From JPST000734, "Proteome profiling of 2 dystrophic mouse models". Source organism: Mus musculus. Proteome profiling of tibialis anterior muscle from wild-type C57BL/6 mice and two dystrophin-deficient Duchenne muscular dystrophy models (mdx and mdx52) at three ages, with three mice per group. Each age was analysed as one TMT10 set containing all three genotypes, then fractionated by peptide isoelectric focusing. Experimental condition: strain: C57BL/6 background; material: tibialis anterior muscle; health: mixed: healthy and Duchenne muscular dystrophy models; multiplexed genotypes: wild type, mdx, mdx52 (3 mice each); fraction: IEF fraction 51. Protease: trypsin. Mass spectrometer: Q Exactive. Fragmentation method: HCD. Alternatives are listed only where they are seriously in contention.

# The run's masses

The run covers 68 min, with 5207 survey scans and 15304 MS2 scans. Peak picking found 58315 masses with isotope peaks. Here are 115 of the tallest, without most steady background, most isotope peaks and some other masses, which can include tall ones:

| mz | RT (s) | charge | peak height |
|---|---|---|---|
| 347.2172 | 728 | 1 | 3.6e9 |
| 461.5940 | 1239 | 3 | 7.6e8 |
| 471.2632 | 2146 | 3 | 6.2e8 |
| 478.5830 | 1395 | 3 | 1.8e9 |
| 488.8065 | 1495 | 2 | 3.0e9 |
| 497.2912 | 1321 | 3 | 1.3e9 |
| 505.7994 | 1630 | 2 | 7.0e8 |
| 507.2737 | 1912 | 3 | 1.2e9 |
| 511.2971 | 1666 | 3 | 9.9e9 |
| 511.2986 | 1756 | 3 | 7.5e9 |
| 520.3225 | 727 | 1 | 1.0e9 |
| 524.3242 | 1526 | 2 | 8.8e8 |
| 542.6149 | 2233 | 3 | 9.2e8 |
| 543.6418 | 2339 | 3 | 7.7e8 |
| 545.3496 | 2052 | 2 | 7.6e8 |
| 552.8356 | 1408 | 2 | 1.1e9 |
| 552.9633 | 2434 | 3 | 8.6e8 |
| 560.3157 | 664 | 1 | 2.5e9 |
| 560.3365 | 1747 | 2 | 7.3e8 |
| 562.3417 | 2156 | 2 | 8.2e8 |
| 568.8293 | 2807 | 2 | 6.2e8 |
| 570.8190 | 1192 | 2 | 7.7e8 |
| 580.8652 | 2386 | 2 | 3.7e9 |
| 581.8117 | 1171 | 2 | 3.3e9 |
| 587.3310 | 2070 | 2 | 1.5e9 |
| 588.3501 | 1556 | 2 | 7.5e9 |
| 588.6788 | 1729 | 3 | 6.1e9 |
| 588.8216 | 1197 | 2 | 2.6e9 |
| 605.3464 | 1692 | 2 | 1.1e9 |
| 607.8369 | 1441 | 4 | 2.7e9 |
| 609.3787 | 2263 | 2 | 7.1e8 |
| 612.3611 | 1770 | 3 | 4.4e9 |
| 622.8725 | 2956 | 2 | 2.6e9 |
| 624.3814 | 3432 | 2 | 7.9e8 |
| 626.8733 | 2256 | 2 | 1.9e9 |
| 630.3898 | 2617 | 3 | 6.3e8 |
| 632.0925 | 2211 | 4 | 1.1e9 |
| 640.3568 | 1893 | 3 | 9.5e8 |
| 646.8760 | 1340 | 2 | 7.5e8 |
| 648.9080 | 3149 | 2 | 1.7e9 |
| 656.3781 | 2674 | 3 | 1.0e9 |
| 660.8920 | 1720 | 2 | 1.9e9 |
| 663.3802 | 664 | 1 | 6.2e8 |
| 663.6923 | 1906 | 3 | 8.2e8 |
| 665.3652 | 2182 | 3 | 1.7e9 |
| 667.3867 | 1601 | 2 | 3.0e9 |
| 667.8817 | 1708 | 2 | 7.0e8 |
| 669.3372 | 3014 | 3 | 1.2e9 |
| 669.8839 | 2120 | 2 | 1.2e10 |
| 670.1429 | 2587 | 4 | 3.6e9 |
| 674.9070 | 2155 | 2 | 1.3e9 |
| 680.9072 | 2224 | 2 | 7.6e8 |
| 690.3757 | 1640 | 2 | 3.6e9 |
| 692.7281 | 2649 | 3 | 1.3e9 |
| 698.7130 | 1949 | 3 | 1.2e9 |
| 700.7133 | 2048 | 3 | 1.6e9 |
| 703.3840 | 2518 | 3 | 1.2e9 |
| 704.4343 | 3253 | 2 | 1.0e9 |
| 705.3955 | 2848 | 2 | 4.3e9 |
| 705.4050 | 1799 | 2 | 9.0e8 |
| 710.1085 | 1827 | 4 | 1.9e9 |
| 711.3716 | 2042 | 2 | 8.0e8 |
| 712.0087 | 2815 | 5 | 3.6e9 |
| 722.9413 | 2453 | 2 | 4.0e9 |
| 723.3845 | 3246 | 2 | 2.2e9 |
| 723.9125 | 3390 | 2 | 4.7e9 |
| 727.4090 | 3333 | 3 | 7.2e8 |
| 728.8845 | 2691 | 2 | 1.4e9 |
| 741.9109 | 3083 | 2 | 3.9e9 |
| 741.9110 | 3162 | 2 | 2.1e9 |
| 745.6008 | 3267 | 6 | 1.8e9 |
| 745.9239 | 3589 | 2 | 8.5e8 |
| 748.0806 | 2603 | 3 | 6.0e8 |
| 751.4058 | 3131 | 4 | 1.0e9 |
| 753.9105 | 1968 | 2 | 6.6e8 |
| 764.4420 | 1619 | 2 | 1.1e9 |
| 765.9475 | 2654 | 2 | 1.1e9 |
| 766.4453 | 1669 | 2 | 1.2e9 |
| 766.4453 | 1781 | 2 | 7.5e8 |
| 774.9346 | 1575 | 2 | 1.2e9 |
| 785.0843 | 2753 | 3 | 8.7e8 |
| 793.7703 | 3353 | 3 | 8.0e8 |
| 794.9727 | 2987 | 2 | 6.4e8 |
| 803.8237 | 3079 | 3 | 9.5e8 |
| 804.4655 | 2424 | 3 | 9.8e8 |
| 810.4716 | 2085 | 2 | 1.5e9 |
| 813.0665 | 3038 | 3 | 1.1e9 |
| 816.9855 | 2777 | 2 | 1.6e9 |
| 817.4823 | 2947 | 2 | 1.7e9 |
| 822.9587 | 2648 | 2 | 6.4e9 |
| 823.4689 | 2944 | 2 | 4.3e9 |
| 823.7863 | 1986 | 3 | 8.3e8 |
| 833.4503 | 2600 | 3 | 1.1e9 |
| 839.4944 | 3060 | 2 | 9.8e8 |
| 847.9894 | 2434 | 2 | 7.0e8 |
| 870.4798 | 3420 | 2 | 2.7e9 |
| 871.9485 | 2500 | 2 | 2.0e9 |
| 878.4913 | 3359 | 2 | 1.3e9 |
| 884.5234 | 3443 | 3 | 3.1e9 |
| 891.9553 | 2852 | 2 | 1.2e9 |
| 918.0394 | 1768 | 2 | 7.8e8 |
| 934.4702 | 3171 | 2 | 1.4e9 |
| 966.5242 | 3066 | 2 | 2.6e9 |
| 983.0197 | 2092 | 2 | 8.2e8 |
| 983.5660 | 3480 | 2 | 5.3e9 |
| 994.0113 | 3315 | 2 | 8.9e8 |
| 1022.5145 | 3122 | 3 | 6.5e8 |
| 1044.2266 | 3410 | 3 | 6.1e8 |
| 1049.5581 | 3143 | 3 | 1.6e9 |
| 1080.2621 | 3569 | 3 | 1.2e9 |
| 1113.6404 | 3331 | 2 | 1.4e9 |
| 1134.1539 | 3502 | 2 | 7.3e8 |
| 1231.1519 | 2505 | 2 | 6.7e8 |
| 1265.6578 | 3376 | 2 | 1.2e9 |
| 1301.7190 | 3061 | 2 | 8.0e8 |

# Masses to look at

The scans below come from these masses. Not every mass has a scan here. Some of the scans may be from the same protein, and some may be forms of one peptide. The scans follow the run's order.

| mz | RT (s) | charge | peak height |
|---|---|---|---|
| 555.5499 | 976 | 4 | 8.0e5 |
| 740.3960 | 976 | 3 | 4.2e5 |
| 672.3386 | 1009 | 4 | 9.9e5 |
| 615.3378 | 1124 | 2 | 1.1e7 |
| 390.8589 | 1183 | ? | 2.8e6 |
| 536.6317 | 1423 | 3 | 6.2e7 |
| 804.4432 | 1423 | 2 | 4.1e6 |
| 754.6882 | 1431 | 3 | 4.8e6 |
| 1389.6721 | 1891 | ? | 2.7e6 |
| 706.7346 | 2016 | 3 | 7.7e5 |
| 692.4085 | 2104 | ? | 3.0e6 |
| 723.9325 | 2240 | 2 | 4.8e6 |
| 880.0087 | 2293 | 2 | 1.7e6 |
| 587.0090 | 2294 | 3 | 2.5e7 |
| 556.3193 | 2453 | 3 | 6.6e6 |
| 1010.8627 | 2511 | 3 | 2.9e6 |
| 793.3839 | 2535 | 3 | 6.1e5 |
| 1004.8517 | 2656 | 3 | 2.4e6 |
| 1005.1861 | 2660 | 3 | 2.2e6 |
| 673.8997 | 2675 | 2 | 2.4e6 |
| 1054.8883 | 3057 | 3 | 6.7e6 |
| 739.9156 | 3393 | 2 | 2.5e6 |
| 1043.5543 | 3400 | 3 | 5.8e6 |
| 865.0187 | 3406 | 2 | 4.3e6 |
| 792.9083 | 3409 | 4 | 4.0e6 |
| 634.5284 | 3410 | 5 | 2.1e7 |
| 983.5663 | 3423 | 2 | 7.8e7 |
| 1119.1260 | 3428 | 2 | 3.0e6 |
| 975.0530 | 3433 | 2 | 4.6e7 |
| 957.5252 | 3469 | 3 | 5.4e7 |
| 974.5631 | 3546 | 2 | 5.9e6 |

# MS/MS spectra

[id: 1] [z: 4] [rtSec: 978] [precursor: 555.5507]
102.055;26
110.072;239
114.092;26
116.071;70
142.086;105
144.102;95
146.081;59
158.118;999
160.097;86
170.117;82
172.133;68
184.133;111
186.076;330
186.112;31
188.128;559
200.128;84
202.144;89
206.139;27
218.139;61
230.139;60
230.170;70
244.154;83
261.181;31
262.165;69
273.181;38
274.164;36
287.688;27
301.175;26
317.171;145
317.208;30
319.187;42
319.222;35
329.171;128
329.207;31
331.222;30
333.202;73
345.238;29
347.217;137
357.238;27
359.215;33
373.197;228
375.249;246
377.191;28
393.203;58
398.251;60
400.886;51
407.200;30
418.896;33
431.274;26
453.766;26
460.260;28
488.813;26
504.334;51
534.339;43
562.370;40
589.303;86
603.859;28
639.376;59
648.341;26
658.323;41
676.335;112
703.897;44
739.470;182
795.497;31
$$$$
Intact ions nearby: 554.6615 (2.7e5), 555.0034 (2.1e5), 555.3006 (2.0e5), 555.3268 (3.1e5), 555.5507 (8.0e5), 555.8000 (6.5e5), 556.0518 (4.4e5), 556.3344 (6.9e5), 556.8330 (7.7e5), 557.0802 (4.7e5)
Marked peaks:
504.334 y2
488.813 y4^2+
603.859 y6^2+
639.376 y7^2+
703.897 y8^2+
359.215 b1
460.260 b2
589.303 b3
676.335 b4
407.200 b5^2+
244.154 y2-17^2+
301.175 y3-18^2+
658.323 b4-18
648.341 a4
102.055 E immonium
110.072 H immonium
230.170 whole tag
Call: [+229.1629]-ETESHEATEK[+229.1629]DQK[+229.1629] (confident)
From: Splicing regulator SDE2 (Sde2, Q8K1J5)

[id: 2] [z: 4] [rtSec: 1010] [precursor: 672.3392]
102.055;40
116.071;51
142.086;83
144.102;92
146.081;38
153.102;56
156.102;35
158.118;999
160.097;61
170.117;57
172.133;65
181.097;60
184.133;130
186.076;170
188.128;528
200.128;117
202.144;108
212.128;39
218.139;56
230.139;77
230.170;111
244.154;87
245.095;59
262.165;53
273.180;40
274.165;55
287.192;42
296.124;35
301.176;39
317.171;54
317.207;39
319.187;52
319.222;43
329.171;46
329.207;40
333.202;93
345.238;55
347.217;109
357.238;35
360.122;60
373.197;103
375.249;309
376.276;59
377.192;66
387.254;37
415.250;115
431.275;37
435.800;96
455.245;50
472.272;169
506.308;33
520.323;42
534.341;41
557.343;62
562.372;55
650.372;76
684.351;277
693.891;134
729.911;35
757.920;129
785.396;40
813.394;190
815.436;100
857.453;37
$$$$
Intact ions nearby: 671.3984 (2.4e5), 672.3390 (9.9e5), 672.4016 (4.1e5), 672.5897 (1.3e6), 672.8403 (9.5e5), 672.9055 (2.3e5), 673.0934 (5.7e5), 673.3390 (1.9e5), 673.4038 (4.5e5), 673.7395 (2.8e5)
Marked peaks:
376.276 y1
435.800 y3^2+
557.343 y5^2+
650.372 y7^2+
693.891 y8^2+
757.920 y10^2+
815.436 y11^2+
287.192 b1
415.250 b2
472.272 b3
684.351 b5
813.394 b6
455.245 b3-17
387.254 a2
785.396 a6
360.122 internal PM[+15.9949]D
102.055 E immonium
230.170 whole tag
Call: [+229.1629]-GQGPDEPM[+15.9949]DGASGENEHK[+229.1629]K[+229.1629] (confident)
From: Inositol 1,4,5-trisphosphate-gated calcium channel ITPR1 (Itpr1, P11881)

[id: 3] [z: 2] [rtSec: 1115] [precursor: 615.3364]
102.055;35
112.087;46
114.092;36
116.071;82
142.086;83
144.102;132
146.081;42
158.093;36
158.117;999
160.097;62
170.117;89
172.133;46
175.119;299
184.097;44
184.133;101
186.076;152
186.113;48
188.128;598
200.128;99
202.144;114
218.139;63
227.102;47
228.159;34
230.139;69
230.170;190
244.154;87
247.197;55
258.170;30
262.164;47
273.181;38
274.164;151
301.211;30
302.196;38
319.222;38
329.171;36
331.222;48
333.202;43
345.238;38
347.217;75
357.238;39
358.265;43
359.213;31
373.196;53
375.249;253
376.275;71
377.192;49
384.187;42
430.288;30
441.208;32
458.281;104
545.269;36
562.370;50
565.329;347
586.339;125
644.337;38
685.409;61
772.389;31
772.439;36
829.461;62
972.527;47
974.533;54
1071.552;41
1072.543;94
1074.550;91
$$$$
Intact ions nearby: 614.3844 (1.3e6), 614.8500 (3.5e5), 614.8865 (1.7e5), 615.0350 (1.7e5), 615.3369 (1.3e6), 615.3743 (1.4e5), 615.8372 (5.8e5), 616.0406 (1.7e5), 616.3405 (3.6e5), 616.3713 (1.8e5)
Marked peaks:
175.119 y1
545.269 y5
644.337 y6
772.389 y7
458.281 b1
586.339 b2
685.409 b3
772.439 b4
829.461 b5
158.093 y1-17
384.187 y3-17
441.208 y4-17
430.288 a1
102.055 E immonium
112.087 R-17 immonium
230.170 whole tag
Call: [+229.1629]-K[+100.0160]QVSGPER (probable)
From: Alpha-crystallin B chain (Cryab, P23927)

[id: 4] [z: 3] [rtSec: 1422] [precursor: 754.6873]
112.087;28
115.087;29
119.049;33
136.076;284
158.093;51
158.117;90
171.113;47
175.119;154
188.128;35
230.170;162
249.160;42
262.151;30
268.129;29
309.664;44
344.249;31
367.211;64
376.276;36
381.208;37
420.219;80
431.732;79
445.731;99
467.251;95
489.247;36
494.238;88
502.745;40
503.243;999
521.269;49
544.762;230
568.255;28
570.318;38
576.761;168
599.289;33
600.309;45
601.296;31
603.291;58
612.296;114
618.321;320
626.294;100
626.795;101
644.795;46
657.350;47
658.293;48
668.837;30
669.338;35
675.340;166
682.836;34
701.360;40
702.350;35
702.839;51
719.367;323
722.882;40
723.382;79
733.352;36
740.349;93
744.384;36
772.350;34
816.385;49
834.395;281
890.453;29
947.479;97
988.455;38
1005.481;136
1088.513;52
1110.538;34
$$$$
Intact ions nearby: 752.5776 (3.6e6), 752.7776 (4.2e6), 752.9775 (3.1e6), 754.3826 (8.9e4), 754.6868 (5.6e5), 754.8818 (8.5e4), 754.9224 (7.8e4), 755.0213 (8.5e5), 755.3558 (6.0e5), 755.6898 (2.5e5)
Marked peaks:
175.119 y1
262.151 y2
420.219 y4
521.269 y5
618.321 y6
309.664 y6^2+
719.367 y7
834.395 y8
947.479 y9
1110.538 y10
381.208 b6^2+
890.453 b7
445.731 b7^2+
1005.481 b8
503.243 b8^2+
576.761 b9^2+
658.293 b10^2+
772.350 b12^2+
158.093 y1-17
600.309 y6-18
601.296 y6-17
701.360 y7-18
816.385 y8-18
570.318 b4-17
657.350 b5-17
744.384 b6-17
988.455 b8-17
494.238 b8-18^2+
1088.513 b9-64
733.352 prec-64^3+
112.087 R-17 immonium
136.076 Y immonium
230.170 whole tag
Call: [+229.1629]-RGSGSSEDM[+15.9949]YLDTPTSASR (confident)
From: Protein phosphatase 1 regulatory subunit 3A (Ppp1r3a, Q99MR9)

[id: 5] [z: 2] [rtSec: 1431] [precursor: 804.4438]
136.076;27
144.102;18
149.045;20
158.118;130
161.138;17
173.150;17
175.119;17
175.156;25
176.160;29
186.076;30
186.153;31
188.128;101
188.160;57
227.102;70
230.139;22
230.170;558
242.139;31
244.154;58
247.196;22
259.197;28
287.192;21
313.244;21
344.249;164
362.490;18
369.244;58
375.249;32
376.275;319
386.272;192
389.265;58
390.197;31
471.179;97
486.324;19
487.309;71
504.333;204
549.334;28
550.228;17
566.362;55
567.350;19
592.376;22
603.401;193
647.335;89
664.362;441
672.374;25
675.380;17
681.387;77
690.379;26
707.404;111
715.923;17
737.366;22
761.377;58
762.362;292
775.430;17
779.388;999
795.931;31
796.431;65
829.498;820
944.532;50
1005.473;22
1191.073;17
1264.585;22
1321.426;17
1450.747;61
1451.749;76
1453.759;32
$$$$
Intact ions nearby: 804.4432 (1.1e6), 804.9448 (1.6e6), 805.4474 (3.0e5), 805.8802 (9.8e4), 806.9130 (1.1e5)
Marked peaks:
376.275 y1
504.333 y2
603.401 y3
829.498 y5
944.532 y6
386.272 b1
549.334 b2
664.362 b3
779.388 b4
390.197 b4^2+
486.324 y2-18
487.309 y2-17
647.335 b3-17
761.377 b4-18
762.362 b4-17
795.931 prec-17^2+
227.102 internal PE
136.076 Y immonium
230.170 whole tag
Call: [+229.1629]-RYDDPEVQK[+229.1629] (confident)
From: Stress-70 protein, mitochondrial (Hspa9, P38647)

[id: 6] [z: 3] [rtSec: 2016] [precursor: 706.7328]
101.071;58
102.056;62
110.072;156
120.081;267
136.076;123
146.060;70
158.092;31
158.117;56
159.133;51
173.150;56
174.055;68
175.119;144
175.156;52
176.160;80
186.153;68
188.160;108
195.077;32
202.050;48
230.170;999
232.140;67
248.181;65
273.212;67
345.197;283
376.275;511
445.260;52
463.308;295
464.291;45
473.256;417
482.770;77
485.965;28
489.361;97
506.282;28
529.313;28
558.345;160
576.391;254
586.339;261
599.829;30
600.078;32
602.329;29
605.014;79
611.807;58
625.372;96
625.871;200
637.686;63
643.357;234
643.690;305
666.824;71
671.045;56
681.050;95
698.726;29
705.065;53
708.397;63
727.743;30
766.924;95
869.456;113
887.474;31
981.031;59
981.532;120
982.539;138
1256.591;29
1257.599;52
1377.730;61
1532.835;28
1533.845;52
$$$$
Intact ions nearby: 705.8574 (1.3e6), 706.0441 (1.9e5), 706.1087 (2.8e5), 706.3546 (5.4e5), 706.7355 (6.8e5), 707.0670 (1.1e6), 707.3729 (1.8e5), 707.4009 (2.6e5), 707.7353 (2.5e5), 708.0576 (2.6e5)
Marked peaks:
376.275 y1
489.361 y2
625.372 y6^2+
766.924 y9^2+
345.197 b1
473.256 b2
586.339 b3
869.456 b6
445.260 a2
558.345 a3
101.071 Q immonium
102.056 E immonium
230.170 whole tag
Call: [+229.1629]-DQLPADEC[+57.0215]NK[+229.1629]LK[+229.1629] (confident)
From: Stress-70 protein, mitochondrial (Hspa9, P38647)

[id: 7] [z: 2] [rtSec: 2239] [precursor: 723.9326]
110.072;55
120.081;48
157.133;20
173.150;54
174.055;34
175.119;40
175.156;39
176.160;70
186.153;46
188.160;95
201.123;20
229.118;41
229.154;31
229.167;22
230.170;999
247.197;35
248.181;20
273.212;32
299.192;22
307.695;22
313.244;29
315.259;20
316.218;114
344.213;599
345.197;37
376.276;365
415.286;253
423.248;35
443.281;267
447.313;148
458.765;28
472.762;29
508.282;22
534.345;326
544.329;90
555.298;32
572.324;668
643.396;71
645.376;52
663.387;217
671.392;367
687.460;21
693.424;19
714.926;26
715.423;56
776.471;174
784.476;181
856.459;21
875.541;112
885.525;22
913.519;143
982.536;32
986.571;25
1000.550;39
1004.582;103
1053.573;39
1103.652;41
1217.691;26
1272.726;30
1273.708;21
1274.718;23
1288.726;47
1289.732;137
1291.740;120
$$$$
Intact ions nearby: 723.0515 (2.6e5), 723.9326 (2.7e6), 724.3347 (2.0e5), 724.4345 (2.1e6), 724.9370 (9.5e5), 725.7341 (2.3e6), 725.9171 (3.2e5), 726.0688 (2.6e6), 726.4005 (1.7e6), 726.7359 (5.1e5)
Marked peaks:
376.276 y1
447.313 y2
534.345 y3
663.387 y4
776.471 y5
875.541 y6
1004.582 y7
1103.652 y8
344.213 b1
443.281 b2
572.324 b3
671.392 b4
784.476 b5
913.519 b6
1000.550 b7
645.376 y4-18
986.571 y7-18
555.298 b3-17
982.536 b7-18
1053.573 b8-18
316.218 a1
415.286 a2
544.329 a3
643.396 a4
885.525 a6
714.926 prec-18^2+
715.423 prec-17^2+
201.123 internal VE-28
229.118 internal VE
230.170 whole tag
Call: [+229.1629]-NVEVIESAK[+229.1629] (confident)
From: AP-3 complex subunit beta-1 (Ap3b1, Q9Z1T1)

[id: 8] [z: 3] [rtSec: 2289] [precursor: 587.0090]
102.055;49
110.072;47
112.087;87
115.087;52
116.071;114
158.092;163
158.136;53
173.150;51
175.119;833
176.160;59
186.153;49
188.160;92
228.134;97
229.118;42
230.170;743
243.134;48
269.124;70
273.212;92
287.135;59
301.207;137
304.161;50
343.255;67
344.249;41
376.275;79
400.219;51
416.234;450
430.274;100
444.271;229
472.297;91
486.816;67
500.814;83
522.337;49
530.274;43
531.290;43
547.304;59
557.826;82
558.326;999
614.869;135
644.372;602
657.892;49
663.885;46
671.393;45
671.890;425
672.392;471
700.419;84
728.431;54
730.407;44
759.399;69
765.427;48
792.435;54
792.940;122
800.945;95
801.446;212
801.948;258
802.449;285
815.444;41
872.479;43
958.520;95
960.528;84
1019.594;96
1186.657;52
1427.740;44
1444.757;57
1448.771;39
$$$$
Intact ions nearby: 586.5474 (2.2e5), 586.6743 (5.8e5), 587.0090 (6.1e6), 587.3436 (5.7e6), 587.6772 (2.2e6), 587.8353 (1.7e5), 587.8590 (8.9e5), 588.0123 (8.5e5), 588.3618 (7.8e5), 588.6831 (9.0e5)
Marked peaks:
175.119 y1
304.161 y2
531.290 y4
644.372 y5
759.399 y6
872.479 y7
672.392 y9^2+
301.207 b1
416.234 b2
530.274 b3
444.271 b4^2+
500.814 b5^2+
558.326 b6^2+
614.869 b7^2+
671.890 b8^2+
728.431 b9^2+
158.092 y1-17
287.135 y2-17
400.219 y3-17
663.885 y9-17^2+
273.212 a1
228.134 internal IN
229.118 internal LD
243.134 internal LE
700.419 internal DNK[+229.1629]L
102.055 E immonium
112.087 R-17 immonium
230.170 whole tag
Call: [+229.1629]-ADNK[+229.1629]LDINLER (confident)
From: Coiled-coil domain-containing protein 90B, mitochondrial (Ccdc90b, Q8C3X2)

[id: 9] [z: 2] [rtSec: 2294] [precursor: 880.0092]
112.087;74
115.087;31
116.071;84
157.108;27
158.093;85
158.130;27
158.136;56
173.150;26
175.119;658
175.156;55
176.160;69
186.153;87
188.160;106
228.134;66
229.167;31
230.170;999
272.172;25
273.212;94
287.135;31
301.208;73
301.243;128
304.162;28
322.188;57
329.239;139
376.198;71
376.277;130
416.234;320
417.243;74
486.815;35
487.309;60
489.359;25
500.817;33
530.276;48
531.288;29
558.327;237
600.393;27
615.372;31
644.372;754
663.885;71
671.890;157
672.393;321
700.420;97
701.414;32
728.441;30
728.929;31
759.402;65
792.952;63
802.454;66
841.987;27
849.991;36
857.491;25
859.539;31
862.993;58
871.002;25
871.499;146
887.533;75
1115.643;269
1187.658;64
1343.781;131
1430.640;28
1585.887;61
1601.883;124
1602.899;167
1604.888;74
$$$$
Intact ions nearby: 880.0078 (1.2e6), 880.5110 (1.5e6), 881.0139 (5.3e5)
Same neutral mass as scan 8, in a different charge state and at about the same time. Shared peaks include scan 8's b6^2+, b8^2+, y1, y2, y4, y5, y6 and y9^2+.
Marked peaks:
175.119 y1
304.162 y2
417.243 y3
531.288 y4
644.372 y5
759.402 y6
615.372 y8^2+
1343.781 y9
672.393 y9^2+
301.208 b1
416.234 b2
530.276 b3
887.533 b4
500.817 b5^2+
1115.643 b6
558.327 b6^2+
671.890 b8^2+
792.952 b10^2+
157.108 y1-18
158.093 y1-17
287.135 y2-17
663.885 y9-17^2+
273.212 a1
859.539 a4
871.002 prec-18^2+
871.499 prec-17^2+
228.134 internal IN
700.420 internal DNK[+229.1629]L
112.087 R-17 immonium
230.170 whole tag
Call: [+229.1629]-ADNK[+229.1629]LDINLER (confident)
From: Coiled-coil domain-containing protein 90B, mitochondrial (Ccdc90b, Q8C3X2)

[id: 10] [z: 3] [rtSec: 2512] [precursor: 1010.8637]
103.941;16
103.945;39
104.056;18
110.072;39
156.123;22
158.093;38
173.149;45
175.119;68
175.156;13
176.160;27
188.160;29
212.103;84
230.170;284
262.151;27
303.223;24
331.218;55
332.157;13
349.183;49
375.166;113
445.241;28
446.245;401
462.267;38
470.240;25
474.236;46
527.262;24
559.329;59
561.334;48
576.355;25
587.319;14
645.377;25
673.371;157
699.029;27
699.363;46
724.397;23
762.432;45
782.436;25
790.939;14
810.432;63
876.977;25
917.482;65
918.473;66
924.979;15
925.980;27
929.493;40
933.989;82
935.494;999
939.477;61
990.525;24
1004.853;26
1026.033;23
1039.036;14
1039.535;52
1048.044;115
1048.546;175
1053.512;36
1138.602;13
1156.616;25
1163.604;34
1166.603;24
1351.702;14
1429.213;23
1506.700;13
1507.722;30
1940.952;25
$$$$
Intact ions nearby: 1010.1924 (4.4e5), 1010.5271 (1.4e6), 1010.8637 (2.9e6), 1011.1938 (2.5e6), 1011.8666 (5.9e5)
Marked peaks:
175.119 y1
262.151 y2
349.183 y3
462.267 y4
561.334 y5
724.397 y6
935.494 y8
1163.604 y10
331.218 b1
446.245 b2
559.329 b3
673.371 b4
810.432 b5
939.477 b6
470.240 b6^2+
1053.512 b7
527.262 b7^2+
1166.603 b8
762.432 b9^2+
790.939 b10^2+
158.093 y1-17
332.157 y3-17
445.241 y4-17
917.482 y8-18
918.473 y8-17
782.436 b10-17^2+
1039.535 b15-18^2+
303.223 a1
645.377 a4
1138.602 a8
1004.853 prec-18^3+
212.103 internal PN
375.166 internal PNY
474.236 internal PNYV
587.319 internal PNYVL
110.072 H immonium
230.170 whole tag
Call: [+229.1629]-TDLNHENLK[+229.1629]GGDDLDPNYVLSSR (probable)
From: Creatine kinase M-type (Ckm, P07310)

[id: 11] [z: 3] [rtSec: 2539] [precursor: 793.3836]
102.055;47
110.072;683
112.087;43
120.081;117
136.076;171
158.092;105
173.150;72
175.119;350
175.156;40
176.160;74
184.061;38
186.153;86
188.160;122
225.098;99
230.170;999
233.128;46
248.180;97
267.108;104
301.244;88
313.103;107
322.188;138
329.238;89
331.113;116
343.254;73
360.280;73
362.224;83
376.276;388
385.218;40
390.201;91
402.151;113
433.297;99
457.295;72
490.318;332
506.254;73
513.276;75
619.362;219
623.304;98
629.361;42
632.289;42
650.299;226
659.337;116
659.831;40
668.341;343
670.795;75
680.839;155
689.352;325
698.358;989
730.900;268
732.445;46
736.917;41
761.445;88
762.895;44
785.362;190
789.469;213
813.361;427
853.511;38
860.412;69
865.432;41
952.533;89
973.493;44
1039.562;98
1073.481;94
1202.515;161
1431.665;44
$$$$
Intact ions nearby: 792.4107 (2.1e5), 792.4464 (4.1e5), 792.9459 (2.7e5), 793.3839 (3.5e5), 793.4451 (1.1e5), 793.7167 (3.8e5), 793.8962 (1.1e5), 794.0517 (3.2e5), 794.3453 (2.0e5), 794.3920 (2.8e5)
Marked peaks:
376.276 y1
433.297 y2
490.318 y3
619.362 y4
732.445 y5
789.469 y6
952.533 y7
1039.562 y8
650.299 b3
813.361 b4
1073.481 b6
1202.515 b7
632.289 b3-18
785.362 a4
102.055 E immonium
110.072 H immonium
136.076 Y immonium
230.170 whole tag
Call: [+229.1629]-DW[+31.9898]SYPYEHSYGLEGGK[+229.1629] (probable)
From: Atlastin-2 (Atl2, Q6PA06)

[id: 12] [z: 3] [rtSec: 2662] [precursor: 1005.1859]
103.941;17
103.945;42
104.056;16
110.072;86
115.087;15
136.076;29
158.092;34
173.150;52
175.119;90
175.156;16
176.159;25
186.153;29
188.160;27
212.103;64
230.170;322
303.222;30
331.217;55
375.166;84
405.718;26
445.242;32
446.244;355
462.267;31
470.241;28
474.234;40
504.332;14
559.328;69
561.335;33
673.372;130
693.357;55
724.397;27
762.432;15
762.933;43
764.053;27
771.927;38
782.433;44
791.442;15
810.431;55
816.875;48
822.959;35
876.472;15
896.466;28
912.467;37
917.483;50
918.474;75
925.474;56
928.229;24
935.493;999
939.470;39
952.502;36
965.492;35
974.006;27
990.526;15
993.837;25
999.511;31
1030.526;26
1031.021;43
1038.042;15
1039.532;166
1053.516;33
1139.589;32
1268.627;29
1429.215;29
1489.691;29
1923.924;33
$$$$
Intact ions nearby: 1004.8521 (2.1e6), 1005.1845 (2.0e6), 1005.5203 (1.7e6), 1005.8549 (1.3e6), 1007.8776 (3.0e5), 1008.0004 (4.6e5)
Marked peaks: no assignments
Call: no reliable match

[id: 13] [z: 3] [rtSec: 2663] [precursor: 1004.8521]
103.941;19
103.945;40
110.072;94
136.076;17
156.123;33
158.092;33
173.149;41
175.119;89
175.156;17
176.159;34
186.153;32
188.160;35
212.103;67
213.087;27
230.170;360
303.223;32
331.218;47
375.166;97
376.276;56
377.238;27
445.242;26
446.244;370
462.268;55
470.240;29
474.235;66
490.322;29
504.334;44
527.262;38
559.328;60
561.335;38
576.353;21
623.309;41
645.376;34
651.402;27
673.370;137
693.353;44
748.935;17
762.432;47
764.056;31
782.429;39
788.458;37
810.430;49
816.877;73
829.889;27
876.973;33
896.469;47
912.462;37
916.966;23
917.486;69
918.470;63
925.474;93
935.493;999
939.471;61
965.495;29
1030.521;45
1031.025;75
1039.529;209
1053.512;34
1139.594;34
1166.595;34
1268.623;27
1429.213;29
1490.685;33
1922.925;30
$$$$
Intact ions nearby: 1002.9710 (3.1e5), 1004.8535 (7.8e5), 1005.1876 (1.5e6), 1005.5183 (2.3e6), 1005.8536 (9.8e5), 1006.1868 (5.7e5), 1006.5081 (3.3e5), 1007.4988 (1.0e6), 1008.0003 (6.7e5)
Against scan 10, this peptide measures about 18.03 Da lighter. The peaks in common include scan 10's b7, b7^2+, b8, b9^2+, y1, y4, y5 and y8.
Marked peaks:
175.119 y1
462.268 y4
561.335 y5
935.493 y8
331.218 b1
446.244 b2
559.328 b3
673.370 b4
810.430 b5
939.471 b6
470.240 b6^2+
1053.512 b7
527.262 b7^2+
1166.595 b8
762.432 b9^2+
876.973 b12^2+
925.474 b13^2+
1039.529 b15^2+
158.092 y1-17
445.242 y4-17
917.486 y8-18
918.470 y8-17
782.429 b10-17^2+
916.966 b13-17^2+
1030.521 b15-18^2+
1031.025 b15-17^2+
303.223 a1
645.376 a4
212.103 internal PN
213.087 internal DP
375.166 internal PNY
474.235 internal PNYV
110.072 H immonium
136.076 Y immonium
230.170 whole tag
Call: [+229.1629]-TDLNHENLK[+229.1629]GGDD[-18.0106]LDPNYVLSSR (likely); [+229.1629]-TDLNHENLK[+229.1629]GGD[-18.0106]DLDPNYVLSSR (unlikely)
The fragments leave the site open.
From: Creatine kinase M-type (Ckm, P07310)

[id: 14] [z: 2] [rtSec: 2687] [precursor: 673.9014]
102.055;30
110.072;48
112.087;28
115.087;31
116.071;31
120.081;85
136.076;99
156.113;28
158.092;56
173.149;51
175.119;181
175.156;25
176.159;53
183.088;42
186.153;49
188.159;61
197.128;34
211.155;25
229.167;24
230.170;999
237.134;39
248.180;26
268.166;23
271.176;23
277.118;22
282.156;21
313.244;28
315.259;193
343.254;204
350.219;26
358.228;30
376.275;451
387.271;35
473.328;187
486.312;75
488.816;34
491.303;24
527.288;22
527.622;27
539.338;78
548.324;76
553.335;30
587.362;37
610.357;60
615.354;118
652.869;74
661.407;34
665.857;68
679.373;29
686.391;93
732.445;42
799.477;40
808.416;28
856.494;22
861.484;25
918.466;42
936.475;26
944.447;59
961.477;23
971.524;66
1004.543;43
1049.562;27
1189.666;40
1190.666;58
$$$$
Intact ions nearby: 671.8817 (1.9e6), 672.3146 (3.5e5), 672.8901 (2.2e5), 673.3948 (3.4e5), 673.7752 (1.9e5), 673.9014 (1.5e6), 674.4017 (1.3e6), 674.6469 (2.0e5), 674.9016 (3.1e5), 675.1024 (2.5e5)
Marked peaks:
376.275 y1
491.303 y2
548.324 y3
661.407 y4
732.445 y5
861.484 y6
1004.543 y7
343.254 b1
486.312 b2
615.354 b3
686.391 b4
799.477 b5
856.494 b6
971.524 b7
315.259 a1
587.362 a3
102.055 E immonium
230.170 whole tag
Call: [+229.1629]-IE[+14.0157]EALGDK[+229.1629] (probable)
From: Beta-enolase (Eno3, P21550)

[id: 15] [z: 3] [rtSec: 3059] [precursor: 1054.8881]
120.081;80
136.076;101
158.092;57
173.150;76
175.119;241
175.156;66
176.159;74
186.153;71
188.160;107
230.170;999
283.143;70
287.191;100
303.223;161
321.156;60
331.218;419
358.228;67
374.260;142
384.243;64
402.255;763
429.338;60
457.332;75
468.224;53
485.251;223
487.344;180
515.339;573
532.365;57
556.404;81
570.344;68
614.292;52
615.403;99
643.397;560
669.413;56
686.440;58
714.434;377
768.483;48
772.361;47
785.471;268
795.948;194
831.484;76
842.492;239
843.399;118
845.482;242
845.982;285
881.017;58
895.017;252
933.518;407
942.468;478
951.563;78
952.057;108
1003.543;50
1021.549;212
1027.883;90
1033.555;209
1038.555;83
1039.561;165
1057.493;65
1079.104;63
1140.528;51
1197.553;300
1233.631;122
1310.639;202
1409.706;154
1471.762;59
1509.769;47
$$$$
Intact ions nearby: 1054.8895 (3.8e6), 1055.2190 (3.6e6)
Marked peaks: no assignments
Call: no confident match

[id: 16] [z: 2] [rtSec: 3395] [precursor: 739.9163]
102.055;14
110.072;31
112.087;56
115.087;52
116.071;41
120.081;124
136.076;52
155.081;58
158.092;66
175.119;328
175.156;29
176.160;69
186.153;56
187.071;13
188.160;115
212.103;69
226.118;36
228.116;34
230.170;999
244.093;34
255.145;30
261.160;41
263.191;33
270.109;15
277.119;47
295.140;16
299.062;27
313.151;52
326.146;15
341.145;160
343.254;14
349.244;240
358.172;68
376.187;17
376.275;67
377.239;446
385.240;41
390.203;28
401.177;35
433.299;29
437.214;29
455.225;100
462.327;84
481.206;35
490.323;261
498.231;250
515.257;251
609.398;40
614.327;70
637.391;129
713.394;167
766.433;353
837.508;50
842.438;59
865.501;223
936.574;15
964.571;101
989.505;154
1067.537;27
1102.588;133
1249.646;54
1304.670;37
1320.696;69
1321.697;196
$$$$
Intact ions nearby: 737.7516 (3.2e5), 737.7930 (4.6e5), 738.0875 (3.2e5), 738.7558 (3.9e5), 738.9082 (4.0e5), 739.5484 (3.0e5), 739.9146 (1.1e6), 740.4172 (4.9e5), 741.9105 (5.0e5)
Marked peaks:
175.119 y1
515.257 y5
614.327 y6
713.394 y7
842.438 y8
989.505 y9
1102.588 y10
377.239 b1
490.323 b2
637.391 b3
766.433 b4
865.501 b5
964.571 b6
158.092 y1-17
401.177 y4-17
498.231 y5-17
349.244 a1
462.327 a2
609.398 a3
837.508 a5
936.574 a6
155.081 internal PG
187.071 internal GE
212.103 internal PGG
244.093 internal GGE
261.160 internal LF
277.119 internal FE
341.145 internal PGGE
376.187 internal FEV
390.203 internal LFE
102.055 E immonium
112.087 R-17 immonium
120.081 F immonium
230.170 whole tag
Call: [+229.1629]-FLFEVVPGGER (confident)
From: Rho GTPase-activating protein 24 (Arhgap24, G3X9N1)

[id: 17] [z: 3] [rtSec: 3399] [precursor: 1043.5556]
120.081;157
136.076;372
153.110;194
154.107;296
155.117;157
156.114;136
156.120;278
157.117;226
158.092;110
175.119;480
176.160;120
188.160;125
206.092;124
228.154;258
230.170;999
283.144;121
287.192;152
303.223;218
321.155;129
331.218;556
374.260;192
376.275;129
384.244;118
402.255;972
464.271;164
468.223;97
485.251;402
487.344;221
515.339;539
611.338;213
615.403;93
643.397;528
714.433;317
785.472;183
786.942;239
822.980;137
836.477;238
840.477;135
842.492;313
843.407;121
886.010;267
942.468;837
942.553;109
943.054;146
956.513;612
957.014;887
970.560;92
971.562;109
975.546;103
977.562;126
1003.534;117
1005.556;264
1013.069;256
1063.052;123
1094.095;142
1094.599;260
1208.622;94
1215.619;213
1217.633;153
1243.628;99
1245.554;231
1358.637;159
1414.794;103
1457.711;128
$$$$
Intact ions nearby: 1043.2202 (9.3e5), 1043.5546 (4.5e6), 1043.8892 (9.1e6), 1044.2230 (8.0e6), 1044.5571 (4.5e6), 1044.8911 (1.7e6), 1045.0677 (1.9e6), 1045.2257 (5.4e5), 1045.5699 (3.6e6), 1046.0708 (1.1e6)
Marked peaks:
175.119 y1
485.251 y3
942.468 y8
956.513 y15^2+
1243.628 y21^2+
331.218 b1
402.255 b2
515.339 b3
643.397 b4
714.433 b5
785.472 b6
842.492 b7
1005.556 b8
1217.633 b10
1094.095 b17^2+
158.092 y1-17
321.155 y2-17
468.223 y3-17
384.244 b2-18
303.223 a1
374.260 a2
487.344 a3
615.403 a4
977.562 a8
120.081 F immonium
136.076 Y immonium
230.170 whole tag
957.014 y15^2+ isotope
1094.599 b17^2+ isotope
Call: [+229.1629]-TAIQAAGYPDK[+229.1629]VVIGM[+15.9949]D[-18.0106]VAASEFYR (likely)
From: Beta-enolase (Eno3, P21550), if the peptide is right

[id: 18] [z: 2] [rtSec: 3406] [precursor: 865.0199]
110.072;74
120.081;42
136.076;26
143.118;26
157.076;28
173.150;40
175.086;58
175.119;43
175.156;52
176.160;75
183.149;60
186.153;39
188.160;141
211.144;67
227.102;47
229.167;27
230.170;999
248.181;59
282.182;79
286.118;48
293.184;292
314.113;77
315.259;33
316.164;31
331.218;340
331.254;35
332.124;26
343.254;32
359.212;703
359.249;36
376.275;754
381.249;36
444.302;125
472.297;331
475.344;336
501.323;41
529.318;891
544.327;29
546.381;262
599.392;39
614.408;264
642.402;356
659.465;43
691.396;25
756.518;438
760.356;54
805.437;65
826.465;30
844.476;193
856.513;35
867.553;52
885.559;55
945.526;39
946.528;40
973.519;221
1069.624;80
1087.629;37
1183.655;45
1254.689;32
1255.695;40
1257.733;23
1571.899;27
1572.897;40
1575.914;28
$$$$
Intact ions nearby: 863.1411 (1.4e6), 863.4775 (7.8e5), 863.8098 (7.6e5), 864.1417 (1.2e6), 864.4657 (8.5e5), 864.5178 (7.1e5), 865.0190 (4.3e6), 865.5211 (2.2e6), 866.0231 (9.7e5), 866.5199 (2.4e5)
Marked peaks:
376.275 y1
475.344 y2
546.381 y3
659.465 y4
756.518 y5
885.559 y6
1087.629 y7
1257.733 y9
359.212 b1
472.297 b2
529.318 b3
642.402 b4
844.476 b5
973.519 b6
1183.655 b8
1254.689 b9
359.249 y1-17
867.553 y6-18
1069.624 y7-18
826.465 b5-18
331.218 a1
444.302 a2
501.323 a3
614.408 a4
945.526 a6
183.149 internal PL-28
211.144 internal PL
227.102 internal EP
282.182 internal PLA
314.113 internal W[+15.9949]E-18
316.164 internal IW[+15.9949]
332.124 internal W[+15.9949]E
381.249 internal PLAV
230.170 whole tag
946.528 a6 isotope
1255.695 b9 isotope
Call: [+229.1629]-ELGIW[+15.9949]EPLAVK[+229.1629] (probable)
From: T-complex protein 1 subunit gamma (Cct3, P80318)

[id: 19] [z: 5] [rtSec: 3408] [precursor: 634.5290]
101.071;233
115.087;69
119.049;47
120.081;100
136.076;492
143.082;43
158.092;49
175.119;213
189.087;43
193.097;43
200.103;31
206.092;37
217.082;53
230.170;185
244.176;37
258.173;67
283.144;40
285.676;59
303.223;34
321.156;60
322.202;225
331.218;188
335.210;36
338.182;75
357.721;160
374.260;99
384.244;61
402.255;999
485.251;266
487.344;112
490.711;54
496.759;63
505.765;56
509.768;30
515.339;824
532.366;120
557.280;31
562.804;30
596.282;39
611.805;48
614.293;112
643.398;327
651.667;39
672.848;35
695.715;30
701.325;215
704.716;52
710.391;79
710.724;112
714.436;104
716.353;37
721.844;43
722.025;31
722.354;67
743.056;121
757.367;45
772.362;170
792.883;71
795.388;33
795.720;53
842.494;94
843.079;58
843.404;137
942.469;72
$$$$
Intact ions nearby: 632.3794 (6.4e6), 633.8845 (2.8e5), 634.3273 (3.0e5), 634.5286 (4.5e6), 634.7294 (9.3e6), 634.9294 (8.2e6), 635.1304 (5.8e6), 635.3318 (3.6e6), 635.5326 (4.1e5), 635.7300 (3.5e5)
Marked peaks:
175.119 y1
338.182 y2
485.251 y3
614.293 y4
701.325 y5
772.362 y6
843.404 y7
942.469 y8
722.025 y17^3+
795.388 y19^3+
331.218 b1
402.255 b2
515.339 b3
643.398 b4
714.436 b5
842.494 b7
158.092 y1-17
321.156 y2-17
596.282 y4-18
384.244 b2-18
303.223 a1
374.260 a2
487.344 a3
115.087 internal AA-28
143.082 internal AA
189.087 internal SE-28
200.103 internal QA
217.082 internal SE
101.071 Q immonium
120.081 F immonium
136.076 Y immonium
230.170 whole tag
722.354 y17^3+ isotope
795.720 y19^3+ isotope
Call: [+229.1629]-TAIQAAGYPDK[+229.1629]VVIGMDVAASEFYR, carrying a calcium ion in place of two protons (+37.947 Da) at an undetermined site (probable)
From: Beta-enolase (Eno3, P21550)

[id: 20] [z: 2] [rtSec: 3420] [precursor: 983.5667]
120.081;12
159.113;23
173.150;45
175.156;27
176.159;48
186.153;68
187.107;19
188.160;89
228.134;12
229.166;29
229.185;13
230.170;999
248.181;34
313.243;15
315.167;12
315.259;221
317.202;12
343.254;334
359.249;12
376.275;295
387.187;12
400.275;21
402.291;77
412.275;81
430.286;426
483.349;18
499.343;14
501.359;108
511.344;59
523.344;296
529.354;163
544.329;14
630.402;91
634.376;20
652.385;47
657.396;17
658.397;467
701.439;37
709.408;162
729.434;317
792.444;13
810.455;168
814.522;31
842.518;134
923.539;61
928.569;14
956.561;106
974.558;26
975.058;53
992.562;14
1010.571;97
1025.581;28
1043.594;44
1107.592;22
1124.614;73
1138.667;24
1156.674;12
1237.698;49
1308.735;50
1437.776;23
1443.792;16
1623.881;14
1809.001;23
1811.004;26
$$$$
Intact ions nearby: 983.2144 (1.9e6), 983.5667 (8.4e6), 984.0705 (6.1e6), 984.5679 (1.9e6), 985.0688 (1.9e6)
Marked peaks:
376.275 y1
523.344 y2
652.385 y3
709.408 y4
810.455 y5
923.539 y6
1010.571 y7
1124.614 y8
1237.698 y9
1308.735 y10
1437.776 y11
1623.881 y13
343.254 b1
430.286 b2
529.354 b3
658.397 b4
729.434 b5
842.518 b6
956.561 b7
1043.594 b8
1156.674 b9
1443.792 b12
359.249 y1-17
634.376 y3-18
792.444 y5-18
992.562 y7-18
1107.592 y8-17
412.275 b2-18
511.344 b3-18
1025.581 b8-18
1138.667 b9-18
315.259 a1
402.291 a2
501.359 a3
630.402 a4
701.439 a5
814.522 a6
928.569 a7
974.558 prec-18^2+
975.058 prec-17^2+
159.113 internal SV-28
187.107 internal SV
228.134 internal LN
315.167 internal LNS
387.187 internal SVEA
120.081 F immonium
230.170 whole tag
Call: [+229.1629]-LSVEALNSLTGEFK[+229.1629] (confident)
From: Creatine kinase M-type (Ckm, P07310)

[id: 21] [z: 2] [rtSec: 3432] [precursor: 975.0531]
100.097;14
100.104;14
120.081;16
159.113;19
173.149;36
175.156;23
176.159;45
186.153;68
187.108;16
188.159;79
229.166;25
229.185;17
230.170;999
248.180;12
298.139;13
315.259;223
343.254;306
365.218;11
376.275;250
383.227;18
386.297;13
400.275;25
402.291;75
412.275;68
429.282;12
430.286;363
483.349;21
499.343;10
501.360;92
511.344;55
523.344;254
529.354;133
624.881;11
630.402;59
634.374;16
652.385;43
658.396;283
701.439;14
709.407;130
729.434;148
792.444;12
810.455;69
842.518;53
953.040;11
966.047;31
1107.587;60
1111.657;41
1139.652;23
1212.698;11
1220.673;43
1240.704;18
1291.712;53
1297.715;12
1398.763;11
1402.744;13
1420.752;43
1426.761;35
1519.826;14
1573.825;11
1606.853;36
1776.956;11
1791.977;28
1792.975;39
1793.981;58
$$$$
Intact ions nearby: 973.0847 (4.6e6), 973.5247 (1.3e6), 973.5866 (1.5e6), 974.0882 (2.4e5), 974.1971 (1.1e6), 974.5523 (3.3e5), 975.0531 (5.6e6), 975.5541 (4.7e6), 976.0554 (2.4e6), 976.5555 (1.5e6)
Compared with scan 20, the neutral mass is about 17.03 Da lighter. The peaks in common include scan 20's b4, b5, b6, y1, y2, y3, y4 and y5. Moved by the same mass: scan 20's b9 to 1139.652, b12 to 1426.761, y8 to 1107.587, y9 to 1220.673, y10 to 1291.712.
Marked peaks:
376.275 y1
523.344 y2
652.385 y3
709.407 y4
810.455 y5
1107.587 y8
1220.673 y9
1291.712 y10
1420.752 y11
1519.826 y12
1606.853 y13
343.254 b1
430.286 b2
529.354 b3
658.396 b4
729.434 b5
842.518 b6
1139.652 b9
1240.704 b10
1297.715 b11
1426.761 b12
1573.825 b13
634.374 y3-18
792.444 y5-18
1402.744 y11-18
412.275 b2-18
511.344 b3-18
315.259 a1
402.291 a2
501.360 a3
630.402 a4
701.439 a5
1111.657 a9
1212.698 a10
1398.763 a12
966.047 prec-18^2+
159.113 internal SV-28
187.108 internal SV
298.139 internal LN[-17.0265]S
120.081 F immonium
230.170 whole tag
Call: [+229.1629]-LSVEALN[-17.0265]SLTGEFK[+229.1629] (likely)
From: Creatine kinase M-type (Ckm, P07310), if the peptide is right

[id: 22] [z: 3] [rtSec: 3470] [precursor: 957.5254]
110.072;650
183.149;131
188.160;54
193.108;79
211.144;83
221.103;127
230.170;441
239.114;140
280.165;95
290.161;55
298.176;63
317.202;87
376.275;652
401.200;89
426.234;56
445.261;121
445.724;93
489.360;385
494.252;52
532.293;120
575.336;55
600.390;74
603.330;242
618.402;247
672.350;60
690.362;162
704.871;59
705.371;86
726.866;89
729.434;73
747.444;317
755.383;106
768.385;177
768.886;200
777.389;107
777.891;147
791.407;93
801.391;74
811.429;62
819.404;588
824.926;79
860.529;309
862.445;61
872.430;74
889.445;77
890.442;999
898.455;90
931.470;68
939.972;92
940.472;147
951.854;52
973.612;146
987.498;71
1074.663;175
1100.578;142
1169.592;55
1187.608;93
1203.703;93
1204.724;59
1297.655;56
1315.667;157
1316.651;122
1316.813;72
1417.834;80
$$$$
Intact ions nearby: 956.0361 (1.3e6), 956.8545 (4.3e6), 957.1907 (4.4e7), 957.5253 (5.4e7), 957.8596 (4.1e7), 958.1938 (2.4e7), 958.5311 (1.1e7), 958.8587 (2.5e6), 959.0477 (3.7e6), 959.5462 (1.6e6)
Marked peaks:
376.275 y1
489.360 y2
618.402 y3
747.444 y4
860.529 y5
973.612 y6
1074.663 y7
1203.703 y8
1417.834 y10
317.202 b1
445.261 b2
532.293 b3
603.330 b4
690.362 b5
819.404 b6
890.442 b7
987.498 b8
1100.578 b9
1187.608 b10
1315.667 b11
726.866 b12^2+
777.389 b13^2+
898.455 b15^2+
600.390 y3-18
729.434 y4-18
672.350 b5-18
801.391 b6-18
872.430 b7-18
1169.592 b10-18
1297.655 b11-18
768.385 b13-18^2+
824.926 b14-18^2+
889.445 b15-18^2+
939.972 b16-18^2+
940.472 b16-17^2+
575.336 a4
791.407 a6
862.445 a7
183.149 internal PL-28
211.144 internal PL
221.103 internal HT-18
239.114 internal HT
280.165 internal PLS-18
298.176 internal PLS
426.234 internal PLSQ
110.072 H immonium
230.170 whole tag
768.886 b13-18^2+ isotope
777.891 b13^2+ isotope
Call: [+229.1629]-SQSASEAPLSQHTLETLLEEIK[+229.1629] isolated at M+1 (confident)
From: Coronin-6 (Coro6, Q920M5)

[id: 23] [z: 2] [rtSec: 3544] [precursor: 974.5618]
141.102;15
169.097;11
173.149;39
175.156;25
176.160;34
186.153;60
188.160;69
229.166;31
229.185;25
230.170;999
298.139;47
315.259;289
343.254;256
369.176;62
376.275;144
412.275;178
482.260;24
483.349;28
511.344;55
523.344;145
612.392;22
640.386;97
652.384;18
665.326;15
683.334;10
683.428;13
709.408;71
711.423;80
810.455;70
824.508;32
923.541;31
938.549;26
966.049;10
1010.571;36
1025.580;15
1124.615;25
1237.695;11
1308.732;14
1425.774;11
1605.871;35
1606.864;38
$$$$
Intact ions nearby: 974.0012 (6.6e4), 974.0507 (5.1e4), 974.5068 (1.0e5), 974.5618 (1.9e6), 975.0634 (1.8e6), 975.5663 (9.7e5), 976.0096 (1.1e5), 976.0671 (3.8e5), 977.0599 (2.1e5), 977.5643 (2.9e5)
Compared with scan 20, this peptide measures about 18.01 Da lighter. Shared peaks include that scan's y3, y4, y5, y6, y7, y8, y9 and y10. Shifted by that mass: scan 20's b2 to 412.275, b3 to 511.344, b4 to 640.386, b5 to 711.423, b6 to 824.508.
Marked peaks:
376.275 y1
523.344 y2
652.384 y3
709.408 y4
810.455 y5
923.541 y6
1010.571 y7
1124.615 y8
1237.695 y9
1308.732 y10
1605.871 y13
343.254 b1
412.275 b2
511.344 b3
640.386 b4
711.423 b5
824.508 b6
938.549 b7
1025.580 b8
1425.774 b12
315.259 a1
483.349 a3
612.392 a4
683.428 a5
966.049 prec-17^2+
141.102 internal S[-18.0106]V-28
169.097 internal S[-18.0106]V
298.139 internal S[-18.0106]VE
369.176 internal S[-18.0106]VEA
230.170 whole tag
1606.864 y13 isotope
Call: [+229.1629]-LS[-18.0106]VEALNSLTGEFK[+229.1629] (probable)
From: Creatine kinase M-type (Ckm, P07310)

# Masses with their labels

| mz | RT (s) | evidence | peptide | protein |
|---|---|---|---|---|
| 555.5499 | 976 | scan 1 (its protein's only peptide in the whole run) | [+229.1629]-ETESHEATEK[+229.1629]DQK[+229.1629] | Sde2 (rests on one peptide) |
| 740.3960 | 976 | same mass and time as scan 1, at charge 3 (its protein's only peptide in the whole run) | [+229.1629]-ETESHEATEK[+229.1629]DQK[+229.1629] | Sde2 (rests on one peptide) |
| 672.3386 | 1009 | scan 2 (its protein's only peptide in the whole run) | [+229.1629]-GQGPDEPM[+15.9949]DGASGENEHK[+229.1629]K[+229.1629] | Itpr1 (rests on one peptide) |
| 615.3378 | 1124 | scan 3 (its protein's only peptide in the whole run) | [+229.1629]-K[+100.0160]QVSGPER | Cryab (rests on one peptide) |
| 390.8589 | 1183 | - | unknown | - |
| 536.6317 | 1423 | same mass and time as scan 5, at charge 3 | [+229.1629]-RYDDPEVQK[+229.1629] | Hspa9 |
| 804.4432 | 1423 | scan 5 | [+229.1629]-RYDDPEVQK[+229.1629] | Hspa9 |
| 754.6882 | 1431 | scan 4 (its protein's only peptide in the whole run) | [+229.1629]-RGSGSSEDM[+15.9949]YLDTPTSASR | Ppp1r3a (rests on one peptide) |
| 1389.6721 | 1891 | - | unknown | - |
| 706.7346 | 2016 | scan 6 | [+229.1629]-DQLPADEC[+57.0215]NK[+229.1629]LK[+229.1629] | Hspa9 |
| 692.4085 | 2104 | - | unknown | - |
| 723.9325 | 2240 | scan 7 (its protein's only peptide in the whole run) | [+229.1629]-NVEVIESAK[+229.1629] | Ap3b1 (rests on one peptide) |
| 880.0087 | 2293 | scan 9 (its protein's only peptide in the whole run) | [+229.1629]-ADNK[+229.1629]LDINLER | Ccdc90b (rests on one peptide) |
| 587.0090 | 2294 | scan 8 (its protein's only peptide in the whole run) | [+229.1629]-ADNK[+229.1629]LDINLER | Ccdc90b (rests on one peptide) |
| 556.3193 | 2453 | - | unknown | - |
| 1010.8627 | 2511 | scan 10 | [+229.1629]-TDLNHENLK[+229.1629]GGDDLDPNYVLSSR | Ckm |
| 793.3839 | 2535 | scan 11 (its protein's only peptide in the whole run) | [+229.1629]-DW[+31.9898]SYPYEHSYGLEGGK[+229.1629] | Atl2 (rests on one peptide) |
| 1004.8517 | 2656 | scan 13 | [+229.1629]-TDLNHENLK[+229.1629]GGDD[-18.0106]LDPNYVLSSR (site uncertain) | Ckm |
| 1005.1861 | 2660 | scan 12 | unknown | - |
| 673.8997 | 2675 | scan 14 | [+229.1629]-IE[+14.0157]EALGDK[+229.1629] | Eno3 |
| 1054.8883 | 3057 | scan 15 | unknown | - |
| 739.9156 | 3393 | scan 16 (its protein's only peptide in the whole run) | [+229.1629]-FLFEVVPGGER | Arhgap24 (rests on one peptide) |
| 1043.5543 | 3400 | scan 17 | [+229.1629]-TAIQAAGYPDK[+229.1629]VVIGM[+15.9949]D[-18.0106]VAASEFYR (uncertain) | Eno3, if the peptide is right |
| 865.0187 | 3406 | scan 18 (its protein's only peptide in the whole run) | [+229.1629]-ELGIW[+15.9949]EPLAVK[+229.1629] | Cct3 (rests on one peptide) |
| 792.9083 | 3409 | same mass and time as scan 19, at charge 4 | [+229.1629]-TAIQAAGYPDK[+229.1629]VVIGMDVAASEFYR, carrying a calcium ion in place of two protons (+37.947 Da) at an undetermined site | Eno3 |
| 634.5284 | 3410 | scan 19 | [+229.1629]-TAIQAAGYPDK[+229.1629]VVIGMDVAASEFYR with a calcium ion in place of two protons (+37.947 Da) (unlocalised) | Eno3 |
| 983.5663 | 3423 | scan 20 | [+229.1629]-LSVEALNSLTGEFK[+229.1629] | Ckm |
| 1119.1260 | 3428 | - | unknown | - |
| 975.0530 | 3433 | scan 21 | [+229.1629]-LSVEALN[-17.0265]SLTGEFK[+229.1629] (uncertain) | Ckm, if the peptide is right |
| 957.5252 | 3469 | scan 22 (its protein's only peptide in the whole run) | [+229.1629]-SQSASEAPLSQHTLETLLEEIK[+229.1629] isolated at M+1 | Coro6 (rests on one peptide) |
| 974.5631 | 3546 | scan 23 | [+229.1629]-LS[-18.0106]VEALNSLTGEFK[+229.1629] | Ckm |

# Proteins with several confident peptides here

- Scans 5 and 6: 2 peptides of Stress-70 protein, mitochondrial (Hspa9, P38647). These scans cover residues 127-135 and 601-612 of its 679 residues.
- Scans 10, 13, 20 and 23: 2 peptides of Creatine kinase M-type (Ckm, P07310). These scans cover residues 108-130 and 157-170 of its 381 residues. Scan 21 may belong here too.
- Scans 14 and 19: 2 peptides of Beta-enolase (Eno3, P21550). These scans cover residues 229-253 and 413-420 of its 434 residues. Scan 17 may belong here too.